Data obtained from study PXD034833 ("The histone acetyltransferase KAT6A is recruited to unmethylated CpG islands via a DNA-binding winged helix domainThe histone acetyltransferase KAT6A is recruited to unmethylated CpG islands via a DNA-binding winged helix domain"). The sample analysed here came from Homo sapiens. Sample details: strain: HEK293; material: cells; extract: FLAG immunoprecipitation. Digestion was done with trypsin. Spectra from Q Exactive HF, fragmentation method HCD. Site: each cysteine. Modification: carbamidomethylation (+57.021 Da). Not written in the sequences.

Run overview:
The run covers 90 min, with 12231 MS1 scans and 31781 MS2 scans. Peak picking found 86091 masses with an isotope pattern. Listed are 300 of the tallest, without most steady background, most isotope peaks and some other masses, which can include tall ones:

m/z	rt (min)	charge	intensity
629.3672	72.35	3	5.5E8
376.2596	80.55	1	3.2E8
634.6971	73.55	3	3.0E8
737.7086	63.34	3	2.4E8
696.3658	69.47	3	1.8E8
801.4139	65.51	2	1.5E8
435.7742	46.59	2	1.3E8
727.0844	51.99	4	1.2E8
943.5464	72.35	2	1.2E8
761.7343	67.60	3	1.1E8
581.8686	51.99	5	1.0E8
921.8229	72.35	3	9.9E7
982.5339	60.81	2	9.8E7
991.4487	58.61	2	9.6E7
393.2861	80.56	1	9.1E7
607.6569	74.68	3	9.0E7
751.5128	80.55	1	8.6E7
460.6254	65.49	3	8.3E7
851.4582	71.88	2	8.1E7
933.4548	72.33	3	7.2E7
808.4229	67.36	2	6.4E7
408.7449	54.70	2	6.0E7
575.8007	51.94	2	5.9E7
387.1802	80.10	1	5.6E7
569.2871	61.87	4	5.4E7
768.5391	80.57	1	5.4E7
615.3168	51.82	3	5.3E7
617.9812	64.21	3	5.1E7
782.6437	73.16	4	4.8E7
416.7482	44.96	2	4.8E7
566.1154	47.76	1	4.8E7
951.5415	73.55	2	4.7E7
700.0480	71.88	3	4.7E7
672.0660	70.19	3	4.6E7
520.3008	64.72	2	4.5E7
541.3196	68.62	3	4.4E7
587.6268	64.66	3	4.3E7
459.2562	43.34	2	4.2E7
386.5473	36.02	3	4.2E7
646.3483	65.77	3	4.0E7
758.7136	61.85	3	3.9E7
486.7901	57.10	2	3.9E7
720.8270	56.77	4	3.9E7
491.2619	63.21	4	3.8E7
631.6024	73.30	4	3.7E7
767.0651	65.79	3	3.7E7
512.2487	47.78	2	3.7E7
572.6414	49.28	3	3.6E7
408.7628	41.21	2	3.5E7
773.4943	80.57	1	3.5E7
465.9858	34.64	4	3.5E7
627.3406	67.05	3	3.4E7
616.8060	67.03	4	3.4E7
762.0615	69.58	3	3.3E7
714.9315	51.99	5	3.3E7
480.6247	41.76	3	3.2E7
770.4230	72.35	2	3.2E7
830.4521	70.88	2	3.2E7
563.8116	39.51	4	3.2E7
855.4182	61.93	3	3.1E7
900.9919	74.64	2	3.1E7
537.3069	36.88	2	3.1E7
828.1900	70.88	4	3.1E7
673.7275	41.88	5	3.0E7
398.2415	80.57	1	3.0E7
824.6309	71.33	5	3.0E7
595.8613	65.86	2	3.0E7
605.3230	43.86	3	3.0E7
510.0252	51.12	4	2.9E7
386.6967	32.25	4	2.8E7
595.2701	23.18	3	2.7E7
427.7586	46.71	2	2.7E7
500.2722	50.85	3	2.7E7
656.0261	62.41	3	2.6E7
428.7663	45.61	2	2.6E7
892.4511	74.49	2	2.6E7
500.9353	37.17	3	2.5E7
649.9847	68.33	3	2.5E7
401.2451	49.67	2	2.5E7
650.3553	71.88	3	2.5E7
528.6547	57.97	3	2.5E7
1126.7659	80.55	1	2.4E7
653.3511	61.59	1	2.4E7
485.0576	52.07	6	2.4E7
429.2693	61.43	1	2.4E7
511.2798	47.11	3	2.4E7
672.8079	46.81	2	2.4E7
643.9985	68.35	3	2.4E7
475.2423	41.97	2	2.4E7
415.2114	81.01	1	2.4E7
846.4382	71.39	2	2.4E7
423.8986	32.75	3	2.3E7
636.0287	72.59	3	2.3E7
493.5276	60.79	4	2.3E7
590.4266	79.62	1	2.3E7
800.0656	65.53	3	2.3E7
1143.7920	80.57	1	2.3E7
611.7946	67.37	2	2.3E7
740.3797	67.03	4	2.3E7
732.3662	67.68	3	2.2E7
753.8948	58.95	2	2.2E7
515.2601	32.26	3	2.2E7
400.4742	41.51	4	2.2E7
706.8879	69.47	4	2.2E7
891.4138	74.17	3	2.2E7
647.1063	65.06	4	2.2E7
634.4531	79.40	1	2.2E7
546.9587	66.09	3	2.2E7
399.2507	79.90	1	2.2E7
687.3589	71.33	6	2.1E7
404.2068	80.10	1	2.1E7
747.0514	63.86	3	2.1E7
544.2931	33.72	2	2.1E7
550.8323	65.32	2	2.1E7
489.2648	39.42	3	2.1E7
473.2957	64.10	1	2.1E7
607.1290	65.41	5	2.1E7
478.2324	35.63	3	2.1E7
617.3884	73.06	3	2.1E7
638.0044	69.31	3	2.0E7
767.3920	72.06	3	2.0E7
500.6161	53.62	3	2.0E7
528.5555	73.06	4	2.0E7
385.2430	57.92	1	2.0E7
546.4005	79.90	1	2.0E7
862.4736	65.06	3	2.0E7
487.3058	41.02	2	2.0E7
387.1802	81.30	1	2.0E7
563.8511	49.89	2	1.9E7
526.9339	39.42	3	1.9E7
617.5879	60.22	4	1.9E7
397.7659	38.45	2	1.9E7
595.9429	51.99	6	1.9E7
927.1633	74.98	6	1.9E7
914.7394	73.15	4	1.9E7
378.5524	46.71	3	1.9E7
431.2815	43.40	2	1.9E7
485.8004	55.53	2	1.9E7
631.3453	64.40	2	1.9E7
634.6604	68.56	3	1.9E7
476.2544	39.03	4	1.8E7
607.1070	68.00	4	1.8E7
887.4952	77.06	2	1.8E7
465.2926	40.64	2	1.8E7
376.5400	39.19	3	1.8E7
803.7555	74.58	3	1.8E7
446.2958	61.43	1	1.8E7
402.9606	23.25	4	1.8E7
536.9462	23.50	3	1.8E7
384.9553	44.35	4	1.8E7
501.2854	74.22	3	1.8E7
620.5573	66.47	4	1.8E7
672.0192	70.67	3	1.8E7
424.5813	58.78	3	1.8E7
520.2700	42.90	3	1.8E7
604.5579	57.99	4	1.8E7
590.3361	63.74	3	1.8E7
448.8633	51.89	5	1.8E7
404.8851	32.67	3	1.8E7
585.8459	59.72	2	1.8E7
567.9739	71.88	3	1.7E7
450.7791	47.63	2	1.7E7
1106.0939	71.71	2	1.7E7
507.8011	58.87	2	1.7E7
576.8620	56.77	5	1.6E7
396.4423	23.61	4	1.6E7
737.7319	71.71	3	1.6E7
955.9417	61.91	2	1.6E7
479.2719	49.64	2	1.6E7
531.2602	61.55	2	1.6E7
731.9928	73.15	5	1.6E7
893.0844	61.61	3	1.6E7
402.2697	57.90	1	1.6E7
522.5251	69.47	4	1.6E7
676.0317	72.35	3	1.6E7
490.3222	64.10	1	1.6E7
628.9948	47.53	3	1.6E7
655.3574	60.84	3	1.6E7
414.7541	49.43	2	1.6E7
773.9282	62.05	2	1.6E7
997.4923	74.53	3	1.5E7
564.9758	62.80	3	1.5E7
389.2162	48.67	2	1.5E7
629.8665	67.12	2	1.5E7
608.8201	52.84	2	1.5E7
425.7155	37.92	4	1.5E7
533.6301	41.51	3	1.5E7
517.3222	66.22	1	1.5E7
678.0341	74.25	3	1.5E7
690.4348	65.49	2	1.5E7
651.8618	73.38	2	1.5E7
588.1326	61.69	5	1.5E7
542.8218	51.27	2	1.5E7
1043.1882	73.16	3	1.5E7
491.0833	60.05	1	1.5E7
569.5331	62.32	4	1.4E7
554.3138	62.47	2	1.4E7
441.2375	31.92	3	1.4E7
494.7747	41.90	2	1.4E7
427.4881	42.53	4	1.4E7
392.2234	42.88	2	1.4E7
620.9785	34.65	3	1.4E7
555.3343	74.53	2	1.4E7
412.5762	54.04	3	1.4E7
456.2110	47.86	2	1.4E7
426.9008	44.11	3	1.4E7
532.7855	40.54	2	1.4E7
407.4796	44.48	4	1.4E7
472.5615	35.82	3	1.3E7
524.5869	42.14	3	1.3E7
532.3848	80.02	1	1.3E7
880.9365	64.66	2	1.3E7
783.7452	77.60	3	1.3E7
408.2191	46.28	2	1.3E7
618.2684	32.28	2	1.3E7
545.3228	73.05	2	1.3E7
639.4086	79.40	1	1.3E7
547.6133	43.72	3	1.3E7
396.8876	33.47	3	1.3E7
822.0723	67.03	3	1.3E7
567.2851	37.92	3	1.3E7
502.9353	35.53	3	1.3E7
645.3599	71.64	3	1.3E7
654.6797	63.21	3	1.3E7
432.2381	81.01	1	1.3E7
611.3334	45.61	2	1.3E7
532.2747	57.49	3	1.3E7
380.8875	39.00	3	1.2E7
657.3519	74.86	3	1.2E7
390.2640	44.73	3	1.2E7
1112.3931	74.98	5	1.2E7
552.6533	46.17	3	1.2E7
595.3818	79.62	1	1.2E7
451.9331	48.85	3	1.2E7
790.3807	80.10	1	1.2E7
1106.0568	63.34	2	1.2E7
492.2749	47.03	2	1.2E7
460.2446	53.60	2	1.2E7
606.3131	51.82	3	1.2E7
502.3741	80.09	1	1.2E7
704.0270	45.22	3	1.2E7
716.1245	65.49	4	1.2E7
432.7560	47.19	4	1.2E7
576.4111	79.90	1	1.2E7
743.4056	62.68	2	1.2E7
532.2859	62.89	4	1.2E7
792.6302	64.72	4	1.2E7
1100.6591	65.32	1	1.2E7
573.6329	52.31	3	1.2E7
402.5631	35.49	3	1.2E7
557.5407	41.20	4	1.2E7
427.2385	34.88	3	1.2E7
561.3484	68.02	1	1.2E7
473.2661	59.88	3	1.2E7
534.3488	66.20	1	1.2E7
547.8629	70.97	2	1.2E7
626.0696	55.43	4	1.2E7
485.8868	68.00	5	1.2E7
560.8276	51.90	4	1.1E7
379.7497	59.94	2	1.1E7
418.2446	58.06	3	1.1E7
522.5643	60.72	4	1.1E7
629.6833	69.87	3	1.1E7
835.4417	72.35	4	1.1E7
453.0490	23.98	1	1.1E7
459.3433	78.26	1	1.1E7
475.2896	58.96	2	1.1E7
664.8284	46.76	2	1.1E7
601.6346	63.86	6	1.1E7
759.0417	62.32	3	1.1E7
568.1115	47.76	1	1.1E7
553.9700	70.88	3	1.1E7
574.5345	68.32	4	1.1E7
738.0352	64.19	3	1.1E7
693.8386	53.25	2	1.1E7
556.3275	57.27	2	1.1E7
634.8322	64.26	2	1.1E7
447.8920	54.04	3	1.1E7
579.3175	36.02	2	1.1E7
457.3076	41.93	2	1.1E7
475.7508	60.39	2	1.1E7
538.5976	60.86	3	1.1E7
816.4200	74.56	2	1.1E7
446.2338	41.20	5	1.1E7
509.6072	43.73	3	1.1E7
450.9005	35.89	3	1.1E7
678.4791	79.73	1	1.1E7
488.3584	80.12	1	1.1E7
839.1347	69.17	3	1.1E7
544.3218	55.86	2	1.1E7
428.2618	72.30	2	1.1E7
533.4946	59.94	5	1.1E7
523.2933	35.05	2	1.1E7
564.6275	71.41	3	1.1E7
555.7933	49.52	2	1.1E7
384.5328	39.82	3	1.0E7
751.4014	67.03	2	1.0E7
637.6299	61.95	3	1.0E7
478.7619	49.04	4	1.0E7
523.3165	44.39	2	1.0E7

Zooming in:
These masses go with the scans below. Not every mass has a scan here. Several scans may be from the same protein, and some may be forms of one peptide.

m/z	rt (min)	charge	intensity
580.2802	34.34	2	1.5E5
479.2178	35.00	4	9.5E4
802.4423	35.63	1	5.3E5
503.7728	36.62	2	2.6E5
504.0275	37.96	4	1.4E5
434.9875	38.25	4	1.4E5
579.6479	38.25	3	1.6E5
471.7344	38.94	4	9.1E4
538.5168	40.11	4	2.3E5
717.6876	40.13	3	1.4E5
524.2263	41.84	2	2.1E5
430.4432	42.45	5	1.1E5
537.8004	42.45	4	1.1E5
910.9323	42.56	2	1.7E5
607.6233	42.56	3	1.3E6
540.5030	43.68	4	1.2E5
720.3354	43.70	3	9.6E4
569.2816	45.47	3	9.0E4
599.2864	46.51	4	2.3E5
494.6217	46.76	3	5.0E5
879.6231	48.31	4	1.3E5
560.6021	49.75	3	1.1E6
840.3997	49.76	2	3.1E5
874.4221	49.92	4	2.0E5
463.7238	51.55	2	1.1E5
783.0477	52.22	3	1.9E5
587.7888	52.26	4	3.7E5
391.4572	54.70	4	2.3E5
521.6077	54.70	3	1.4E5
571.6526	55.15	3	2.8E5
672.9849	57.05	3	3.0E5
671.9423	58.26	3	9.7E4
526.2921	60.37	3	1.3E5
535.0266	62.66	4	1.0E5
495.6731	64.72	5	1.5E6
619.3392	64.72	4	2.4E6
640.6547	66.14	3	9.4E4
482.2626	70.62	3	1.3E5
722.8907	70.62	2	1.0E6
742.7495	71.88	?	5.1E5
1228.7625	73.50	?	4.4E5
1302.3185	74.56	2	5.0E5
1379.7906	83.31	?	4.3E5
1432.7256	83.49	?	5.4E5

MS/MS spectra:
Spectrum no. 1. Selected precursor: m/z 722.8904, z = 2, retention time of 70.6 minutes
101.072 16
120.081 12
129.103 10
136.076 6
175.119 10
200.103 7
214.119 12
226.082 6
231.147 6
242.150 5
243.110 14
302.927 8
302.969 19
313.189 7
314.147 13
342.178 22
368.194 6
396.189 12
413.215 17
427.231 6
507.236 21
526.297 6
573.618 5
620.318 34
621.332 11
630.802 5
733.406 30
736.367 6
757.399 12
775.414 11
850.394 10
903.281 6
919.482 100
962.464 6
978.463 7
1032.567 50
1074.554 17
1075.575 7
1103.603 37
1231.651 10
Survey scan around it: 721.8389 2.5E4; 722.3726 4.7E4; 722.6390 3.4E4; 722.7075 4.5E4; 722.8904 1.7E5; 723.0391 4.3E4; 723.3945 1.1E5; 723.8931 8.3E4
Putative peptide: GAALGGVVLRCDTR [strong]
Ions assigned:
101.072,a2
175.119,y1
200.103,b3
214.119,int(GGV)
242.150,int(ALG)
313.189,b4
427.231,b6
526.297,b7
919.482,y7
1075.575,y9

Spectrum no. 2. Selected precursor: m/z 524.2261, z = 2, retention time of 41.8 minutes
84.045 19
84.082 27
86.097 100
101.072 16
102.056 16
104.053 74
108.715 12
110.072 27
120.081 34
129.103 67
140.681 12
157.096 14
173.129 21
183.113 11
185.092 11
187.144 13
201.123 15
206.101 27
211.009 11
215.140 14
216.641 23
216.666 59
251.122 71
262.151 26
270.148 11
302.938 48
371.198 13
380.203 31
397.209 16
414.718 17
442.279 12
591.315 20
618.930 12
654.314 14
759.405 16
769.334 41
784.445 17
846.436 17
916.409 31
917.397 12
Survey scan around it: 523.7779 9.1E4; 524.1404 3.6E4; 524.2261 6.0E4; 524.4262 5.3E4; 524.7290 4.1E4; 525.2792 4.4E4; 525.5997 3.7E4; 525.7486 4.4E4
Putative peptide: MFDEQYSK [very strong]
Ions assigned:
84.045,immonium E-H2O
84.082,immonium K-NH3
101.072,immonium Q
102.056,immonium E
104.053,immonium M
120.081,immonium F
129.103,y1-H2O
251.122,a2
397.209,y3
654.314,y5
769.334,y6
916.409,y7

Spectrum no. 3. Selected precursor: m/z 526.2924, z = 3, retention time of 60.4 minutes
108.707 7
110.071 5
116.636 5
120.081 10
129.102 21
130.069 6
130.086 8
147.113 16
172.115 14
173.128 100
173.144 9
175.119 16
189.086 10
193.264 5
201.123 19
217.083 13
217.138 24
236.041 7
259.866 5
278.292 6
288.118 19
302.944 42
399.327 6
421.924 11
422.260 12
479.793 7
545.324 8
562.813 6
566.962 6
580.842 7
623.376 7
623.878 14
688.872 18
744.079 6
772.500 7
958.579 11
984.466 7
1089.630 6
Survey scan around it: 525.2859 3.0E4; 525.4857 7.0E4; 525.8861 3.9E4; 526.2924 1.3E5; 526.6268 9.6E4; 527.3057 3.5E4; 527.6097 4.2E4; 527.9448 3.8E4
Putative peptide: SLSEAMSVEKIAAIK [strong]
Ions assigned:
129.102,y1-H2O
130.086,y1-NH3
147.113,y1
173.128,a2
189.086,int(SE-CO)
201.123,b2
217.083,int(SE)
288.118,int(SEA)
479.793,y9 2+
545.324,y10 2+
580.842,y11 2+
688.872,y13 2+
772.500,y7
958.579,y9
1089.630,y10

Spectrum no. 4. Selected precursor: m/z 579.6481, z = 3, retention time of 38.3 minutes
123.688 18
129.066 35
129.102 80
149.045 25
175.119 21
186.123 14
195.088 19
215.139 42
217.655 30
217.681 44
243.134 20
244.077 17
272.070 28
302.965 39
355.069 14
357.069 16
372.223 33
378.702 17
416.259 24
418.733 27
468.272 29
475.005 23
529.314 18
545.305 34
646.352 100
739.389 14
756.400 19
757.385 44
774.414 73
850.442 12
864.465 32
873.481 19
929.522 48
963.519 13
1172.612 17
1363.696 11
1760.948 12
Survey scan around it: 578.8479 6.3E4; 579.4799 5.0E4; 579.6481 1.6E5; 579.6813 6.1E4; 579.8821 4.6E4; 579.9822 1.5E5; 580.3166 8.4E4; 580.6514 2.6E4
Putative peptide: LEGHKEGIVQTEQIR [very strong]
Ions assigned:
175.119,y1
195.088,int(GH)
215.139,a2
243.134,b2
378.702,y6-H2O 2+
416.259,y3
545.305,y4
646.352,y5
739.389,y13-NH3 2+
756.400,y6-H2O
757.385,y6-NH3
774.414,y6
864.465,b8
873.481,y7
963.519,b9
1172.612,y10

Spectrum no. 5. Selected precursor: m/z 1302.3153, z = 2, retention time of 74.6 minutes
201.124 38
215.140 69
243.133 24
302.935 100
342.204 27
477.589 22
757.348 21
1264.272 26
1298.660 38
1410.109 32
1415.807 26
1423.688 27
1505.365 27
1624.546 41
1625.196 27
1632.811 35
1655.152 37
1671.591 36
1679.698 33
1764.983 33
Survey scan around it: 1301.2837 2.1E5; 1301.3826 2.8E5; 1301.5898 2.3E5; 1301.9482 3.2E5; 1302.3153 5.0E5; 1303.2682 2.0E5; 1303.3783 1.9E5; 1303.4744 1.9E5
Putative peptide: no peptide assigned

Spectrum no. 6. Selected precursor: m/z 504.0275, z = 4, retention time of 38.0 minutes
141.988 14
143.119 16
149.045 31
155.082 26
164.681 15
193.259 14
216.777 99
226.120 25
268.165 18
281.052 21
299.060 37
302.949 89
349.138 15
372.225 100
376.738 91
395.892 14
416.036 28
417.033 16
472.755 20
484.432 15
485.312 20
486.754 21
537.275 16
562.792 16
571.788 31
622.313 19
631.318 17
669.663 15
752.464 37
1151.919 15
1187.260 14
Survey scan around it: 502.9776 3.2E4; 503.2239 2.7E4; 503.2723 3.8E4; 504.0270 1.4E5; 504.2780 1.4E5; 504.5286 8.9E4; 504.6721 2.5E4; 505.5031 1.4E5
Putative peptide: AGSSKHHGPISTTPGIIPQK [weak]
Ions assigned:
268.165,int(GPI)
372.225,y3
376.738,y7 2+
485.312,y4
486.754,b10 2+
571.788,b12-H2O 2+
622.313,b13-H2O 2+
631.318,b13 2+
752.464,y7

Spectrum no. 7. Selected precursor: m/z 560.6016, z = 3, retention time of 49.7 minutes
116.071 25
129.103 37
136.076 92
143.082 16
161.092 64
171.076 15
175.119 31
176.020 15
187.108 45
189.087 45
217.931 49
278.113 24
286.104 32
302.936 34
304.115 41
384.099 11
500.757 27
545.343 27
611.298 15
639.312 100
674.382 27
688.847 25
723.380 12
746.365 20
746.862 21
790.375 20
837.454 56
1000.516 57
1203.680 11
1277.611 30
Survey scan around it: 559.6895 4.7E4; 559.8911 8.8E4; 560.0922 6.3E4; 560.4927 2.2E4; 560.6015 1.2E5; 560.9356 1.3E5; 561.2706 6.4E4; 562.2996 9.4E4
Putative peptide: TSDVGGYYYEKIER [very strong]
Ions assigned:
136.076,immonium Y
161.092,a2
171.076,b2-H2O
175.119,y1
189.087,b2
278.113,int(GGY)
286.104,b3-H2O
304.115,b3
500.757,y7 2+
545.343,y4
639.312,y10 2+
674.382,y5
688.847,y11 2+
746.365,y12 2+
746.862,y12 2+ isotope
837.454,y6
1000.516,y7
1277.611,y10

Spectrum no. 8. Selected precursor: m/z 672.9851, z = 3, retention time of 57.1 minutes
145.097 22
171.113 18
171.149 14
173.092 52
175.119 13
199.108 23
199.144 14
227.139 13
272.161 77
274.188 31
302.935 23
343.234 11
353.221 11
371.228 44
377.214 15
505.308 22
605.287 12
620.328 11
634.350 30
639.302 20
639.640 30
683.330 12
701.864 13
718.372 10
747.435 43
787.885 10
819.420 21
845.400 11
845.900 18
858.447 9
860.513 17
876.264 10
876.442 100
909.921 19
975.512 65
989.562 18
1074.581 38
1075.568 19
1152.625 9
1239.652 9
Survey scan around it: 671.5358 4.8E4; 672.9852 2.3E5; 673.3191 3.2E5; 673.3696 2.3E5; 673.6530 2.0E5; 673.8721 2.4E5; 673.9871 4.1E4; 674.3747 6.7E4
Putative peptide: TPEDGDYSYEIIEKTTR [very strong]
Ions assigned:
171.113,a2
175.119,y1
199.108,b2
377.214,y3
505.308,y4
620.328,y10 2+
634.350,y5
639.302,y16 3+
639.640,y16 3+ isotope
701.864,y11 2+
747.435,y6
787.885,y13 2+
845.400,y14 2+
845.900,y14 2+ isotope
860.513,y7
909.921,y15 2+
989.562,y8
1152.625,y9
1239.652,y10
Probable second peptide in the scan: TAVVVGTITDDVR/2 at m/z 673.37, with b2 173.092, b3 272.161, y2 274.188, b4 371.228, y5 605.287, y6 718.372, y7 819.420, y8 876.442, y9 975.512, y10 1074.581

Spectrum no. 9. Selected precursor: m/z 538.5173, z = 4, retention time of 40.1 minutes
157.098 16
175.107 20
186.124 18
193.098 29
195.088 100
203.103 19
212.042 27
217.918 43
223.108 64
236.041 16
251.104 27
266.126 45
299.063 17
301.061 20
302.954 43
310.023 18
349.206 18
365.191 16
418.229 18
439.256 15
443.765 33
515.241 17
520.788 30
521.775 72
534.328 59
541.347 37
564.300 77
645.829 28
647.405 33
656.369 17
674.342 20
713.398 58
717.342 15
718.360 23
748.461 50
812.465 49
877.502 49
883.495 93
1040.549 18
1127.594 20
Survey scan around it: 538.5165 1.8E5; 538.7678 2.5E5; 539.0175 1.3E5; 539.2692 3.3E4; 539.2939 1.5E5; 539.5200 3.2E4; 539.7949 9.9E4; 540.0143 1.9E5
Putative peptide: TTKSPSDSGYSYETIGKTTK [very strong]
Ions assigned:
157.098,b3-H2O 2+
175.107,y3 2+
203.103,b2
349.206,y3
418.229,b4
439.256,y8 2+
520.788,y9 2+
534.328,y5
564.300,y10 2+
645.829,y11 2+
647.405,y6
674.342,y12 2+
717.342,b7
748.461,y7
877.502,y8
1040.549,y9
1127.594,y10

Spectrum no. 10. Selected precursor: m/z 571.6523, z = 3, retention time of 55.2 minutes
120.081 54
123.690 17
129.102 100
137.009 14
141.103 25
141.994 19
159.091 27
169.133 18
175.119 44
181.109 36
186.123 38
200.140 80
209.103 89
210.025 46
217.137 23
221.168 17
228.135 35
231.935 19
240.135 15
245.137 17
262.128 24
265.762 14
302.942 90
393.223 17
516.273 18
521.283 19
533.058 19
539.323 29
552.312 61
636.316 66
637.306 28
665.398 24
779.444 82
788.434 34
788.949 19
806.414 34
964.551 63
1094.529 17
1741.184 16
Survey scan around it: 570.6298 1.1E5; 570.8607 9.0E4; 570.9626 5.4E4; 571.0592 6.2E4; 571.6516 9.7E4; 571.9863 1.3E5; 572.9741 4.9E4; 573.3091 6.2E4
Putative peptide: HAALQDIGKNIYTIR [very strong]
Ions assigned:
175.119,y1
181.109,a2
186.123,y3-H2O 2+
200.140,int(NI-CO)
209.103,b2
228.135,int(NI)
262.128,b3-H2O
393.223,b4
516.273,b10-NH3 2+
521.283,b5
539.323,y9 2+
552.312,y4
636.316,b6
665.398,y5
779.444,y6
788.434,y14 2+
806.414,b8
964.551,y8

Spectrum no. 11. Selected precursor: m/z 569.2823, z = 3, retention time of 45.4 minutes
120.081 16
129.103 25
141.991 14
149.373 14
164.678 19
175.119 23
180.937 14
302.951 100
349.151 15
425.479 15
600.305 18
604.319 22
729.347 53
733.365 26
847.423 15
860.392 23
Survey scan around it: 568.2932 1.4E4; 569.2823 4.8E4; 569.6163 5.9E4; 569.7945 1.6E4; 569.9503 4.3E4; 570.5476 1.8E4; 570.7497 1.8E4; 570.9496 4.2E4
Putative peptide: RVQSEEMLEDKWR [very strong]
Ions assigned:
175.119,y1
600.305,b5
604.319,y4
729.347,b6
733.365,y5
860.392,b7

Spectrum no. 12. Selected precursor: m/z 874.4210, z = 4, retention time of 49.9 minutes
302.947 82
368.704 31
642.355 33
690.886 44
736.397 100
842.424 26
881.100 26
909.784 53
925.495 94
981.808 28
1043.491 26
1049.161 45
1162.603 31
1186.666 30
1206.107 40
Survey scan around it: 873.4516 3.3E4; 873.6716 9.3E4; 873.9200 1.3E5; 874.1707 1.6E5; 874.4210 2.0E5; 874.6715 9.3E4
Putative peptide: LSFSDSESDNSADSSLPSREPPPPQKPPPPNSK via the M+3 peak [weak]
Ions assigned:
368.704,y7 2+
642.355,y12 2+
690.886,y13 2+
736.397,y7
925.495,y17 2+
1186.666,y11

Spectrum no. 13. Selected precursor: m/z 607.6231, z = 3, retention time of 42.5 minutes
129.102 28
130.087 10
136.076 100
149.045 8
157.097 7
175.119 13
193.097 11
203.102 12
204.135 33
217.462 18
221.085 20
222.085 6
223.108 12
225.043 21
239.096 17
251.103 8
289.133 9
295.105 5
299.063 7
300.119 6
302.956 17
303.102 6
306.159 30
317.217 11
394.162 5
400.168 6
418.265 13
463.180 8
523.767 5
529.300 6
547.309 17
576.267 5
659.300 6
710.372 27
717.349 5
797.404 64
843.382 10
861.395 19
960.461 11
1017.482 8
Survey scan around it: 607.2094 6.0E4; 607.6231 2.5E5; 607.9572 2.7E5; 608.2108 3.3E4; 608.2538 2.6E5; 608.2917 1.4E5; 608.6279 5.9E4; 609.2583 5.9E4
Compared with scan 9, the neutral mass is about 330.19 Da lighter. The peaks in common include scan 9's b2. Shifted by that mass: scan 9's y5 to 204.135 (y2 here), y6 to 317.217 (y3 here), y7 to 418.265 (y4 here), y8 to 547.309 (y5 here), y9 to 710.372 (y6 here).
Putative peptide: TTKSPSDSGYSYETIGK [very strong]
Ions assigned:
129.102,y1-H2O
130.087,y1-NH3
136.076,immonium Y
157.097,b3-H2O 2+
203.102,b2
204.135,y2
223.108,int(YS-CO)
251.103,int(YS)
300.119,int(PSD)
317.217,y3
394.162,int(YET)
418.265,y4
529.300,y5-H2O
547.309,y5
710.372,y6
797.404,y7
843.382,b9-H2O
861.395,b9
960.461,y8
1017.482,y9

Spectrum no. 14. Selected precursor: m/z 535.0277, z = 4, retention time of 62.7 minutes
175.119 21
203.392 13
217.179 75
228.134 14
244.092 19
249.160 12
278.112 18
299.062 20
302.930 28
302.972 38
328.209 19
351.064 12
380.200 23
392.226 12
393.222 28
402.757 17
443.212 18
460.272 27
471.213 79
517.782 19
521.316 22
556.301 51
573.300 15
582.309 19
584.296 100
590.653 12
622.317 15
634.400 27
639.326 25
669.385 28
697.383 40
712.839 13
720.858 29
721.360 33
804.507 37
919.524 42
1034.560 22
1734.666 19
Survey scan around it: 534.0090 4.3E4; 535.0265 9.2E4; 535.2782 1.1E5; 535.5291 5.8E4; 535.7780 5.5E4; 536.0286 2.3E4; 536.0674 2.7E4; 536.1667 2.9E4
Putative peptide: RGPCIIYNEDNGIIKAFR via the M+1 peak [strong]
Ions assigned:
175.119,y1
393.222,y3
402.757,y7 2+
471.213,b4
521.316,y4
556.301,a5
573.300,y10-NH3 2+
584.296,b5
634.400,y5
669.385,a6
697.383,b6
804.507,y7

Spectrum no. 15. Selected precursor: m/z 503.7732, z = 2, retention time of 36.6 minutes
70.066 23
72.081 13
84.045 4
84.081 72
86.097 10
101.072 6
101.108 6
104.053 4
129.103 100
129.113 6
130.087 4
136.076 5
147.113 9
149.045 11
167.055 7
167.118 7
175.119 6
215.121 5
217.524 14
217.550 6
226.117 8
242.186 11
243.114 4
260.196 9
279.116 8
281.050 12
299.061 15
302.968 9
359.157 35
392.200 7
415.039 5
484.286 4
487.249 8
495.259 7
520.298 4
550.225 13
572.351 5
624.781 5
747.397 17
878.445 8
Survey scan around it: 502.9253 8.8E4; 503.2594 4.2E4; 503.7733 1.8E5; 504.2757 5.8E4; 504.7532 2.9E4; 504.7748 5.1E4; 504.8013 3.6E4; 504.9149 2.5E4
Putative peptide: KMFLKPQD [very strong]
Ions assigned:
70.066,immonium P
84.045,immonium Q-NH3
84.081,immonium K-NH3
86.097,immonium L/I
101.072,immonium Q
101.108,a1
104.053,immonium M
243.114,b2-NH3
359.157,y3
392.200,int(MFL)
487.249,y4
495.259,precursor-NH3 2+
520.298,b4
747.397,y6
878.445,y7

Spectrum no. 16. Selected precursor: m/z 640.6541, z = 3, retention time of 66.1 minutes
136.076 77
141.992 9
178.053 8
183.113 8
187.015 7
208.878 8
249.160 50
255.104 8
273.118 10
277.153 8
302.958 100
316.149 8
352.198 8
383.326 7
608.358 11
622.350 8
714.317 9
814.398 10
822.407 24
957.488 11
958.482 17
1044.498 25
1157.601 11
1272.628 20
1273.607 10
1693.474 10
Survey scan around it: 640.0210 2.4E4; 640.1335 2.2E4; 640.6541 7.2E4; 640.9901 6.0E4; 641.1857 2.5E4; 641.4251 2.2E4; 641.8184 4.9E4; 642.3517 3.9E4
Putative peptide: YLGNTVDLSSFDFRTGK [strong]
Ions assigned:
136.076,immonium Y
249.160,a2
273.118,int(GNT)
277.153,b2
316.149,int(TVD)
608.358,y5
822.407,y15 2+
957.488,y8
1044.498,y9
1157.601,y10
1272.628,y11

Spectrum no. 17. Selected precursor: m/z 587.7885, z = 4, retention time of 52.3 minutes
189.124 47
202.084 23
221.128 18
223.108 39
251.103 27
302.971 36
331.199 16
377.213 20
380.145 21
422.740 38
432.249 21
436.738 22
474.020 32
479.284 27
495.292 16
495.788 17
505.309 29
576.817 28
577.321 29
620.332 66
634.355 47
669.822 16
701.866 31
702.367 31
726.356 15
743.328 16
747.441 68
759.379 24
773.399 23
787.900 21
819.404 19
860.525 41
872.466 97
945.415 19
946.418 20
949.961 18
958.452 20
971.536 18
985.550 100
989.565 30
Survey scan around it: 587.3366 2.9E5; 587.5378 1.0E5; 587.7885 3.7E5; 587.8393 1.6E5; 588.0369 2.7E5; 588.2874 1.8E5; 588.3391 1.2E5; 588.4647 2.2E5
Putative peptide: TTKTPEDGDYSYEIIEKTTR via the M+1 peak [very strong]
Ions assigned:
223.108,int(YS-CO)
251.103,int(YS)
331.199,b3
377.213,y3
380.145,int(SYE)
432.249,b4
495.292,y8 2+
505.309,y4
576.817,y9 2+
577.321,y9 2+ isotope
620.332,y10 2+
634.355,y5
701.866,y11 2+
702.367,y11 2+ isotope
747.441,y6
759.379,y12 2+
787.900,y13 2+
860.525,y7
945.415,b9
946.418,b9 isotope
958.452,y16 2+
971.536,y8-H2O
989.565,y8

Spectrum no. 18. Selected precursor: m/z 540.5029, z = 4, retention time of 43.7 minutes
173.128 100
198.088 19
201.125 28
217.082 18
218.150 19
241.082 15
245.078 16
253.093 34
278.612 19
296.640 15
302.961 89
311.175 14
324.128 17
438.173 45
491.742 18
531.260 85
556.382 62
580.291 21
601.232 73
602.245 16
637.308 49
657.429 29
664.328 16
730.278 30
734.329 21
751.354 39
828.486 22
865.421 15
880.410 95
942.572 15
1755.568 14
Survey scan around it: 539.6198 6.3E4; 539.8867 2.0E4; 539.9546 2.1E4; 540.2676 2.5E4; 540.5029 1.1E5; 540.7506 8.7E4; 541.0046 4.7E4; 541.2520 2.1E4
Putative peptide: DHANYEEDENGDITPIKAK [very strong]
Ions assigned:
201.125,y2-NH3
218.150,y2
253.093,b2
324.128,b3
438.173,b4
556.382,y5
601.232,b5
657.429,y6
730.278,b6

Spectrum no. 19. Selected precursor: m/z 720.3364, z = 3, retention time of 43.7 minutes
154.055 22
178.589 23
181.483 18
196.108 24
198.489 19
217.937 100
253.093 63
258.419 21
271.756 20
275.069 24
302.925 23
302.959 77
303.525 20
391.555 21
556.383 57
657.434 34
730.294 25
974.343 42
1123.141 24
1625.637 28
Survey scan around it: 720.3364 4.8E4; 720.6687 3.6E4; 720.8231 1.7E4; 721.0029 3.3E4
Same neutral mass as scan 18, in a different charge state and at about the same time. Recurring here: scan 18's b2, b6, y5 and y6.
Putative peptide: DHANYEEDENGDITPIKAK [strong]
Ions assigned:
253.093,b2
556.383,y5
657.434,y6
730.294,b6
974.343,b8

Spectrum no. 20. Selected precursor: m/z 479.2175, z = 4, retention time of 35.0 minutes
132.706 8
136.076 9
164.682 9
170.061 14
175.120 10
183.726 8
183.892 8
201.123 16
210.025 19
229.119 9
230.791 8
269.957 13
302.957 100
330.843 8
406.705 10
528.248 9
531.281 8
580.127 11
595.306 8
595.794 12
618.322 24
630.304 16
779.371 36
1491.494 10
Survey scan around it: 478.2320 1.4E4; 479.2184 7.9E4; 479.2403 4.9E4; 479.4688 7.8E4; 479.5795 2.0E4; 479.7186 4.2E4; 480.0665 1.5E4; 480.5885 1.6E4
Putative peptide: WRDTANDNEGHSDGLAR [strong]
Ions assigned:
175.120,y1
406.705,y8 2+
528.248,y10 2+
618.322,y6
630.304,b5

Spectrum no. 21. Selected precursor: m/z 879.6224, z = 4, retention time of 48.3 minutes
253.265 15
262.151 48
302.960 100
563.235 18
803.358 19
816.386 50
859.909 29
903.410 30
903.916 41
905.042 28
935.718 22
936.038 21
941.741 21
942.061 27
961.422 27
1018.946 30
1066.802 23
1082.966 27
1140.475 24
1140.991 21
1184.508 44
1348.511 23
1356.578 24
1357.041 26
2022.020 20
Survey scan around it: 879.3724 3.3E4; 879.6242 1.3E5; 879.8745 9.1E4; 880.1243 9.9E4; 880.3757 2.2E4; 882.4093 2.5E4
Putative peptide: SMVEDLQSEESDEDDSSSGEEAAGKTNPGRDSR via the M+1 peak [weak]
Ions assigned:
262.151,y2
803.358,b7
816.386,y16 2+
859.909,y17 2+
903.410,y18 2+
903.916,y18 2+ isotope
1082.966,y21 2+
1140.475,y22 2+
1348.511,b26-H2O 2+
1356.578,y26 2+

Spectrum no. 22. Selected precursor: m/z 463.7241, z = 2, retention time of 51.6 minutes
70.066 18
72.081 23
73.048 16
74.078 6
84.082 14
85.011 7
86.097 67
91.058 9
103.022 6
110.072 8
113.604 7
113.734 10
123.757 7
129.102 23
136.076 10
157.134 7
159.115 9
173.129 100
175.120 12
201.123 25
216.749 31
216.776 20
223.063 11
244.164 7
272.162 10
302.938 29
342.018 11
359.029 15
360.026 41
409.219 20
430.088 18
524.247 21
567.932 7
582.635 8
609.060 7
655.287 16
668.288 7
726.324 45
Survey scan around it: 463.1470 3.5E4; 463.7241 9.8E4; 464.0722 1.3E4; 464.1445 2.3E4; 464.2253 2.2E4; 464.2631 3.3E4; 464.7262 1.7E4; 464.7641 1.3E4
Putative peptide: SLAMDFSR [very strong]
Ions assigned:
86.097,immonium L/I
173.129,a2
175.120,y1
201.123,b2
244.164,a3
272.162,b3
409.219,y3
524.247,y4
655.287,y5
726.324,y6

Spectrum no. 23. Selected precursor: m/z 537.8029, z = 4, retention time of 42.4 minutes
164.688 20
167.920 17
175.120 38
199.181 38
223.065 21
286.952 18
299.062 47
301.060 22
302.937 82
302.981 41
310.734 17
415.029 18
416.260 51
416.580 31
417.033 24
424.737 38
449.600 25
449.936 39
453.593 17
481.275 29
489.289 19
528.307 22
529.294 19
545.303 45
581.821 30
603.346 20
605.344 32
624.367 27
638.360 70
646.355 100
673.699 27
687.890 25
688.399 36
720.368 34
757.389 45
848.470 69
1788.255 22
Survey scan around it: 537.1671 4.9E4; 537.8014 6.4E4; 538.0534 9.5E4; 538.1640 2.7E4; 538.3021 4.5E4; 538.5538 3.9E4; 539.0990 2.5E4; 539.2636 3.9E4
Compared with scan 4, this peptide measures about 411.26 Da heavier. The peaks in common include scan 4's y1, y3, y4 and y5.
Putative peptide: LAARLEGHKEGIVQTEQIR [strong]
Ions assigned:
175.120,y1
416.260,y3
424.737,b8 2+
545.303,y4
581.821,b11 2+
638.360,b12 2+
646.355,y5
687.890,b13 2+
757.389,y6-NH3
848.470,b8

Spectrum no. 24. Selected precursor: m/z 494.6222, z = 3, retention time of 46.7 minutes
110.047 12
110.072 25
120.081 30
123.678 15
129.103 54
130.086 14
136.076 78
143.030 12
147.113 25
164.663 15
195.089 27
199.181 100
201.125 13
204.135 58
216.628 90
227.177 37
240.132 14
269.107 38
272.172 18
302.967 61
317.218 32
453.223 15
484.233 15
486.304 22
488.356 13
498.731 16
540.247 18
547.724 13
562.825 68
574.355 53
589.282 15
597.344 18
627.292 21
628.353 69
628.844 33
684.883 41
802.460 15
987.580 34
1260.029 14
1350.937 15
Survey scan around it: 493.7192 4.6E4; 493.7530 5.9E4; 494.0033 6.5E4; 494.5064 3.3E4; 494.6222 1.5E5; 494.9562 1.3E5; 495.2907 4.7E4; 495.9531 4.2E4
Putative peptide: LLMHGKEVGSIIGK [very strong]
Ions assigned:
110.072,immonium H
129.103,y1-H2O
130.086,y1-NH3
147.113,y1
195.089,int(HG)
199.181,a2
201.125,int(SI)
204.135,y2
227.177,b2
269.107,int(MH)
317.218,y3
562.825,y11 2+
574.355,y6
628.353,y12 2+
684.883,y13 2+
802.460,y8
987.580,y10

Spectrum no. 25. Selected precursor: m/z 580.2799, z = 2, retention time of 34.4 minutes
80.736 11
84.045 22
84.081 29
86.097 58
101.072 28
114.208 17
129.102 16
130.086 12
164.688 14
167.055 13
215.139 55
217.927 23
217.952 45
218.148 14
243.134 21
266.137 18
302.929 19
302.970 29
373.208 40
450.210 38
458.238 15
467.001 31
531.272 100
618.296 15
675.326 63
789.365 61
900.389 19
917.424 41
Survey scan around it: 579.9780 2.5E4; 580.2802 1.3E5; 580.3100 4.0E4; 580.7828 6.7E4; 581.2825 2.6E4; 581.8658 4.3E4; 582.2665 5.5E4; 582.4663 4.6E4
Putative peptide: LEQNGSPMGAR [very strong]
Ions assigned:
84.045,immonium E-H2O
86.097,immonium L/I
101.072,immonium Q
215.139,a2
243.134,b2
266.137,y5 2+
450.210,y9-H2O 2+
531.272,y5
618.296,y6
675.326,y7
789.365,y8
900.389,y9-NH3
917.424,y9

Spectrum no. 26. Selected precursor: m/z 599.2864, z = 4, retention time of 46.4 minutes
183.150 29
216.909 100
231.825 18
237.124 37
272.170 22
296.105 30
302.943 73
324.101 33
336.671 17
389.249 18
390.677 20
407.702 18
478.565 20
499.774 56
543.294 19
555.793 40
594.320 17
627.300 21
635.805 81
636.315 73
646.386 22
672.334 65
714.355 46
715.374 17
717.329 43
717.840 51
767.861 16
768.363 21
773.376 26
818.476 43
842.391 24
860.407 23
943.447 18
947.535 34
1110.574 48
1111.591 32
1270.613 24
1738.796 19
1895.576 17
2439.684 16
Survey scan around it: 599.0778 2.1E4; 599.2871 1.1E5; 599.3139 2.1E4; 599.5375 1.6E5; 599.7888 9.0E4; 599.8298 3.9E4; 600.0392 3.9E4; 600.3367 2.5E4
Putative peptide: TTRTPDTSTYCYETAEKITR [strong]
Ions assigned:
296.105,int(YC-CO)
324.101,int(YC)
336.671,b6 2+
389.249,y3
478.565,y11 3+
555.793,y9 2+
627.300,y10-NH3 2+
635.805,y10 2+
646.386,y5
672.334,b6
717.329,y11 2+
767.861,y12 2+
768.363,y12 2+ isotope
773.376,b7
818.476,y7
842.391,b8-H2O
860.407,b8
943.447,b9-H2O
1110.574,y9
1270.613,y10

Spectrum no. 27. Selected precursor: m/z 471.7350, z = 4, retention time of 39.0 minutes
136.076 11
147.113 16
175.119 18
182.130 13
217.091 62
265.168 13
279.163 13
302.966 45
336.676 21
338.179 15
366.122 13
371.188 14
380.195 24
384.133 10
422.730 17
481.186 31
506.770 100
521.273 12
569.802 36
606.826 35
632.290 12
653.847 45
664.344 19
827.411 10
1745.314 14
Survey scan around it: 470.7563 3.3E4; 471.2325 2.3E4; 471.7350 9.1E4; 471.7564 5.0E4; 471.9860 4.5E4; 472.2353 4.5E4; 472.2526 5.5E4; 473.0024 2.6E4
Putative peptide: HMDPPPAPVQDRSPSPR [strong]
Ions assigned:
175.119,y1
366.122,b3-H2O
384.133,b3
481.186,b4
521.273,y9 2+
569.802,y10 2+
653.847,y12 2+

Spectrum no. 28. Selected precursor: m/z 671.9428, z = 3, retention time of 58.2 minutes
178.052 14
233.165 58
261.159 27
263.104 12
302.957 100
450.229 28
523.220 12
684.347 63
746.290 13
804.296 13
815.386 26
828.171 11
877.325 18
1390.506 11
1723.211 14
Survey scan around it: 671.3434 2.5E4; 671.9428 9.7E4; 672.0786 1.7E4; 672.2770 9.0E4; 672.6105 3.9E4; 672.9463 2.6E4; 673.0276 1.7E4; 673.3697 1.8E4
Putative peptide: IFFDTDDDDDMPHSTSR [strong]
Ions assigned:
233.165,a2
261.159,b2
450.229,y4
523.220,y9 2+
684.347,y6
746.290,y13 2+
815.386,y7
877.325,y15 2+
1390.506,y12

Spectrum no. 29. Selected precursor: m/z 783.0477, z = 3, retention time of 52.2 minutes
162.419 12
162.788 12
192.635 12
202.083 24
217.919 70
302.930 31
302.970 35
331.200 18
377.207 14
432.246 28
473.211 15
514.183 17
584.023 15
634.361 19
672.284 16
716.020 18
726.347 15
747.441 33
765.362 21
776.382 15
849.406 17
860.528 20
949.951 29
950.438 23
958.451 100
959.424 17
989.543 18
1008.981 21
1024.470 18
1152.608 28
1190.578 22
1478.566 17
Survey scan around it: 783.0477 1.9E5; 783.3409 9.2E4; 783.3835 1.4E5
Relative to scan 8, this peptide measures about 330.19 Da heavier. Recurring here: scan 8's y3, y5, y6, y7 and y9.
Putative peptide: TTKTPEDGDYSYEIIEKTTR [strong]
Ions assigned:
331.200,b3
377.207,y3
432.246,b4
473.211,b9 2+
514.183,int(PEDGD)
634.361,y5
747.441,y6
860.528,y7
949.951,y16-NH3 2+
958.451,y16 2+
1008.981,y17 2+
1152.608,y9

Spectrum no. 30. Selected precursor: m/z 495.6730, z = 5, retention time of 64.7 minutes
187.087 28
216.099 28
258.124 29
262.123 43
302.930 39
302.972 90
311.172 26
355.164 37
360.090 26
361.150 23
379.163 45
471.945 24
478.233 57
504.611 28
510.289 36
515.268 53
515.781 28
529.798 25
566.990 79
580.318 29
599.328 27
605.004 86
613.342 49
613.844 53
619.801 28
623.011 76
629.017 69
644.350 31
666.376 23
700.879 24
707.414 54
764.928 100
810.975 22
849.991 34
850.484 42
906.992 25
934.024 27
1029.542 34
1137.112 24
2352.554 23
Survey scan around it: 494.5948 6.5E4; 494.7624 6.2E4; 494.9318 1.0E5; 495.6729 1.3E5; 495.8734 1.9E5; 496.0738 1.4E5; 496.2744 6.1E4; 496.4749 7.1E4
Putative peptide: YSQVLANGLDNKLREDLERLK [strong]
Ions assigned:
361.150,b3-H2O
379.163,b3
471.945,y11 3+
478.233,b4
510.289,y12 3+
529.798,y8 2+
566.990,y14 3+
605.004,y15 3+
644.350,b6-H2O
666.376,y17 3+
707.414,y11 2+
764.928,y12 2+
849.991,y14 2+
906.992,y15 2+

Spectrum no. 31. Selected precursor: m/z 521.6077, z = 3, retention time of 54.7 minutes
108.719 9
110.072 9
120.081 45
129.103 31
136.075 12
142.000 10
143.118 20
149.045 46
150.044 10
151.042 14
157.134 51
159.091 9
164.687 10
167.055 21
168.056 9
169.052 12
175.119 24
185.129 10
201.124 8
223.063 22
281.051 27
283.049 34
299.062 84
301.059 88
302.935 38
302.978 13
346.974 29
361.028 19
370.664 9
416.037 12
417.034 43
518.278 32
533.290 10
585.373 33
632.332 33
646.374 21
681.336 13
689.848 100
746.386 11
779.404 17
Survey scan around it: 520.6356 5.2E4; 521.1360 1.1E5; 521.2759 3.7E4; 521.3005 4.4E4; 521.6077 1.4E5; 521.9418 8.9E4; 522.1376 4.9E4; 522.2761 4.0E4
Putative peptide: ALDLDDRWQFKR [strong]
Ions assigned:
120.081,immonium F
157.134,a2
159.091,immonium W
175.119,y1
185.129,b2
518.278,y7 2+
632.332,y9 2+
681.336,y10-NH3 2+
689.848,y10 2+
746.386,y11 2+

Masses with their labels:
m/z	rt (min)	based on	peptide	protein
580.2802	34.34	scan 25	LEQNGSPMGAR	SATB2
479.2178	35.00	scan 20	WRDTANDNEGHSDGLAR	PJA1
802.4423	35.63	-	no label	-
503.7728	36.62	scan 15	KMFLKPQD	MPHOSPH6
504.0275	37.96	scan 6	AGSSKHHGPISTTPGIIPQK (uncertain)	CCNT2, if the peptide is right
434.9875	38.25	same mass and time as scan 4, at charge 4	LEGHKEGIVQTEQIR	CDC73
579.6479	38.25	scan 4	LEGHKEGIVQTEQIR	CDC73
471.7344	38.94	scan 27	HMDPPPAPVQDRSPSPR	MAP1B
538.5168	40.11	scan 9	TTKSPSDSGYSYETIGKTTK	MAP1B
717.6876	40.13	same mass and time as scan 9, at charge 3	TTKSPSDSGYSYETIGKTTK	MAP1B
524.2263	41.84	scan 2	MFDEQYSK	ZBED5
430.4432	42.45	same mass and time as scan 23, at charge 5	LAARLEGHKEGIVQTEQIR	CDC73
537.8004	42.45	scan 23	LAARLEGHKEGIVQTEQIR	CDC73
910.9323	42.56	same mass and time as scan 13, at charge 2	TTKSPSDSGYSYETIGK	MAP1B
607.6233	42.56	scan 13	TTKSPSDSGYSYETIGK	MAP1B
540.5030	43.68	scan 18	DHANYEEDENGDITPIKAK	MPHOSPH6
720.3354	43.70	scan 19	DHANYEEDENGDITPIKAK	MPHOSPH6
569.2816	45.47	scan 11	RVQSEEMLEDKWR	DHX37
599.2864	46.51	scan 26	TTRTPDTSTYCYETAEKITR	MAP1B
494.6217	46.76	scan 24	LLMHGKEVGSIIGK	PCBP1 (or a close relative)
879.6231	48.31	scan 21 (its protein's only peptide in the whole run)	SMVEDLQSEESDEDDSSSGEEAAGKTNPGRDSR via the M+1 peak (uncertain)	MLLT1, if the peptide is right (rests on one peptide)
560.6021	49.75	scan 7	TSDVGGYYYEKIER	MAP1B
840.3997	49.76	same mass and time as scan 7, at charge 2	TSDVGGYYYEKIER	MAP1B
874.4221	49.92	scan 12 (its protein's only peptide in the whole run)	LSFSDSESDNSADSSLPSREPPPPQKPPPPNSK via the M+3 peak (uncertain)	MLLT1, if the peptide is right (rests on one peptide)
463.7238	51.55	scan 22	SLAMDFSR	MAP1B
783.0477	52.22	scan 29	TTKTPEDGDYSYEIIEKTTR	MAP1B
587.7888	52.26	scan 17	TTKTPEDGDYSYEIIEKTTR via the M+1 peak	MAP1B
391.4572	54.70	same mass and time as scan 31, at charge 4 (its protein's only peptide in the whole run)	ALDLDDRWQFKR	ABRAXAS1 (rests on one peptide)
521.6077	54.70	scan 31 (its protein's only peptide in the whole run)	ALDLDDRWQFKR	ABRAXAS1 (rests on one peptide)
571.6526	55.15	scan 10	HAALQDIGKNIYTIR	NOB1
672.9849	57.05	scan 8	TPEDGDYSYEIIEKTTR	MAP1B
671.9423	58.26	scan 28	IFFDTDDDDDMPHSTSR	PJA1
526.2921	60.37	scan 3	SLSEAMSVEKIAAIK	CDC73
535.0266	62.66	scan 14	RGPCIIYNEDNGIIKAFR via the M+1 peak	RPL4
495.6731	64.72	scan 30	YSQVLANGLDNKLREDLERLK	RPS18
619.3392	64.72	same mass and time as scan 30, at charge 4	YSQVLANGLDNKLREDLERLK	RPS18
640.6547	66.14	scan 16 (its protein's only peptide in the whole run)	YLGNTVDLSSFDFRTGK	MBD2 (rests on one peptide)
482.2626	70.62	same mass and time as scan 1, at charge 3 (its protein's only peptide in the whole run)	GAALGGVVLRCDTR	FCRLB (rests on one peptide)
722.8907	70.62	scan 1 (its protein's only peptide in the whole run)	GAALGGVVLRCDTR	FCRLB (rests on one peptide)
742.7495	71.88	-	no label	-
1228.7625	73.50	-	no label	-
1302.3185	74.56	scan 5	no label	-
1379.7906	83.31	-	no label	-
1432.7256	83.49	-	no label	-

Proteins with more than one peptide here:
- Scans 3, 4 and 23: 3 peptides of Parafibromin (CDC73, Q6P1J9). These scans cover residues 153-186 of its 531 residues.
- Scans 7, 8, 9, 13, 17, 22, 26, 27 and 29: 8 peptides of Microtubule-associated protein 1B (MAP1B, P46821). These scans cover residues 1657-1664, 1898-1948, 2031-2050 and 2197-2213 of its 2468 residues.
- Scans 15, 18 and 19: 2 peptides of M-phase phosphoprotein 6 (MPHOSPH6, Q99547). These scans cover residues 134-160 of its 160 residues.
- Scans 20 and 28: 2 peptides of E3 ubiquitin-protein ligase Praja-1 (PJA1, Q8NG27). These scans cover residues 273-306 of its 643 residues.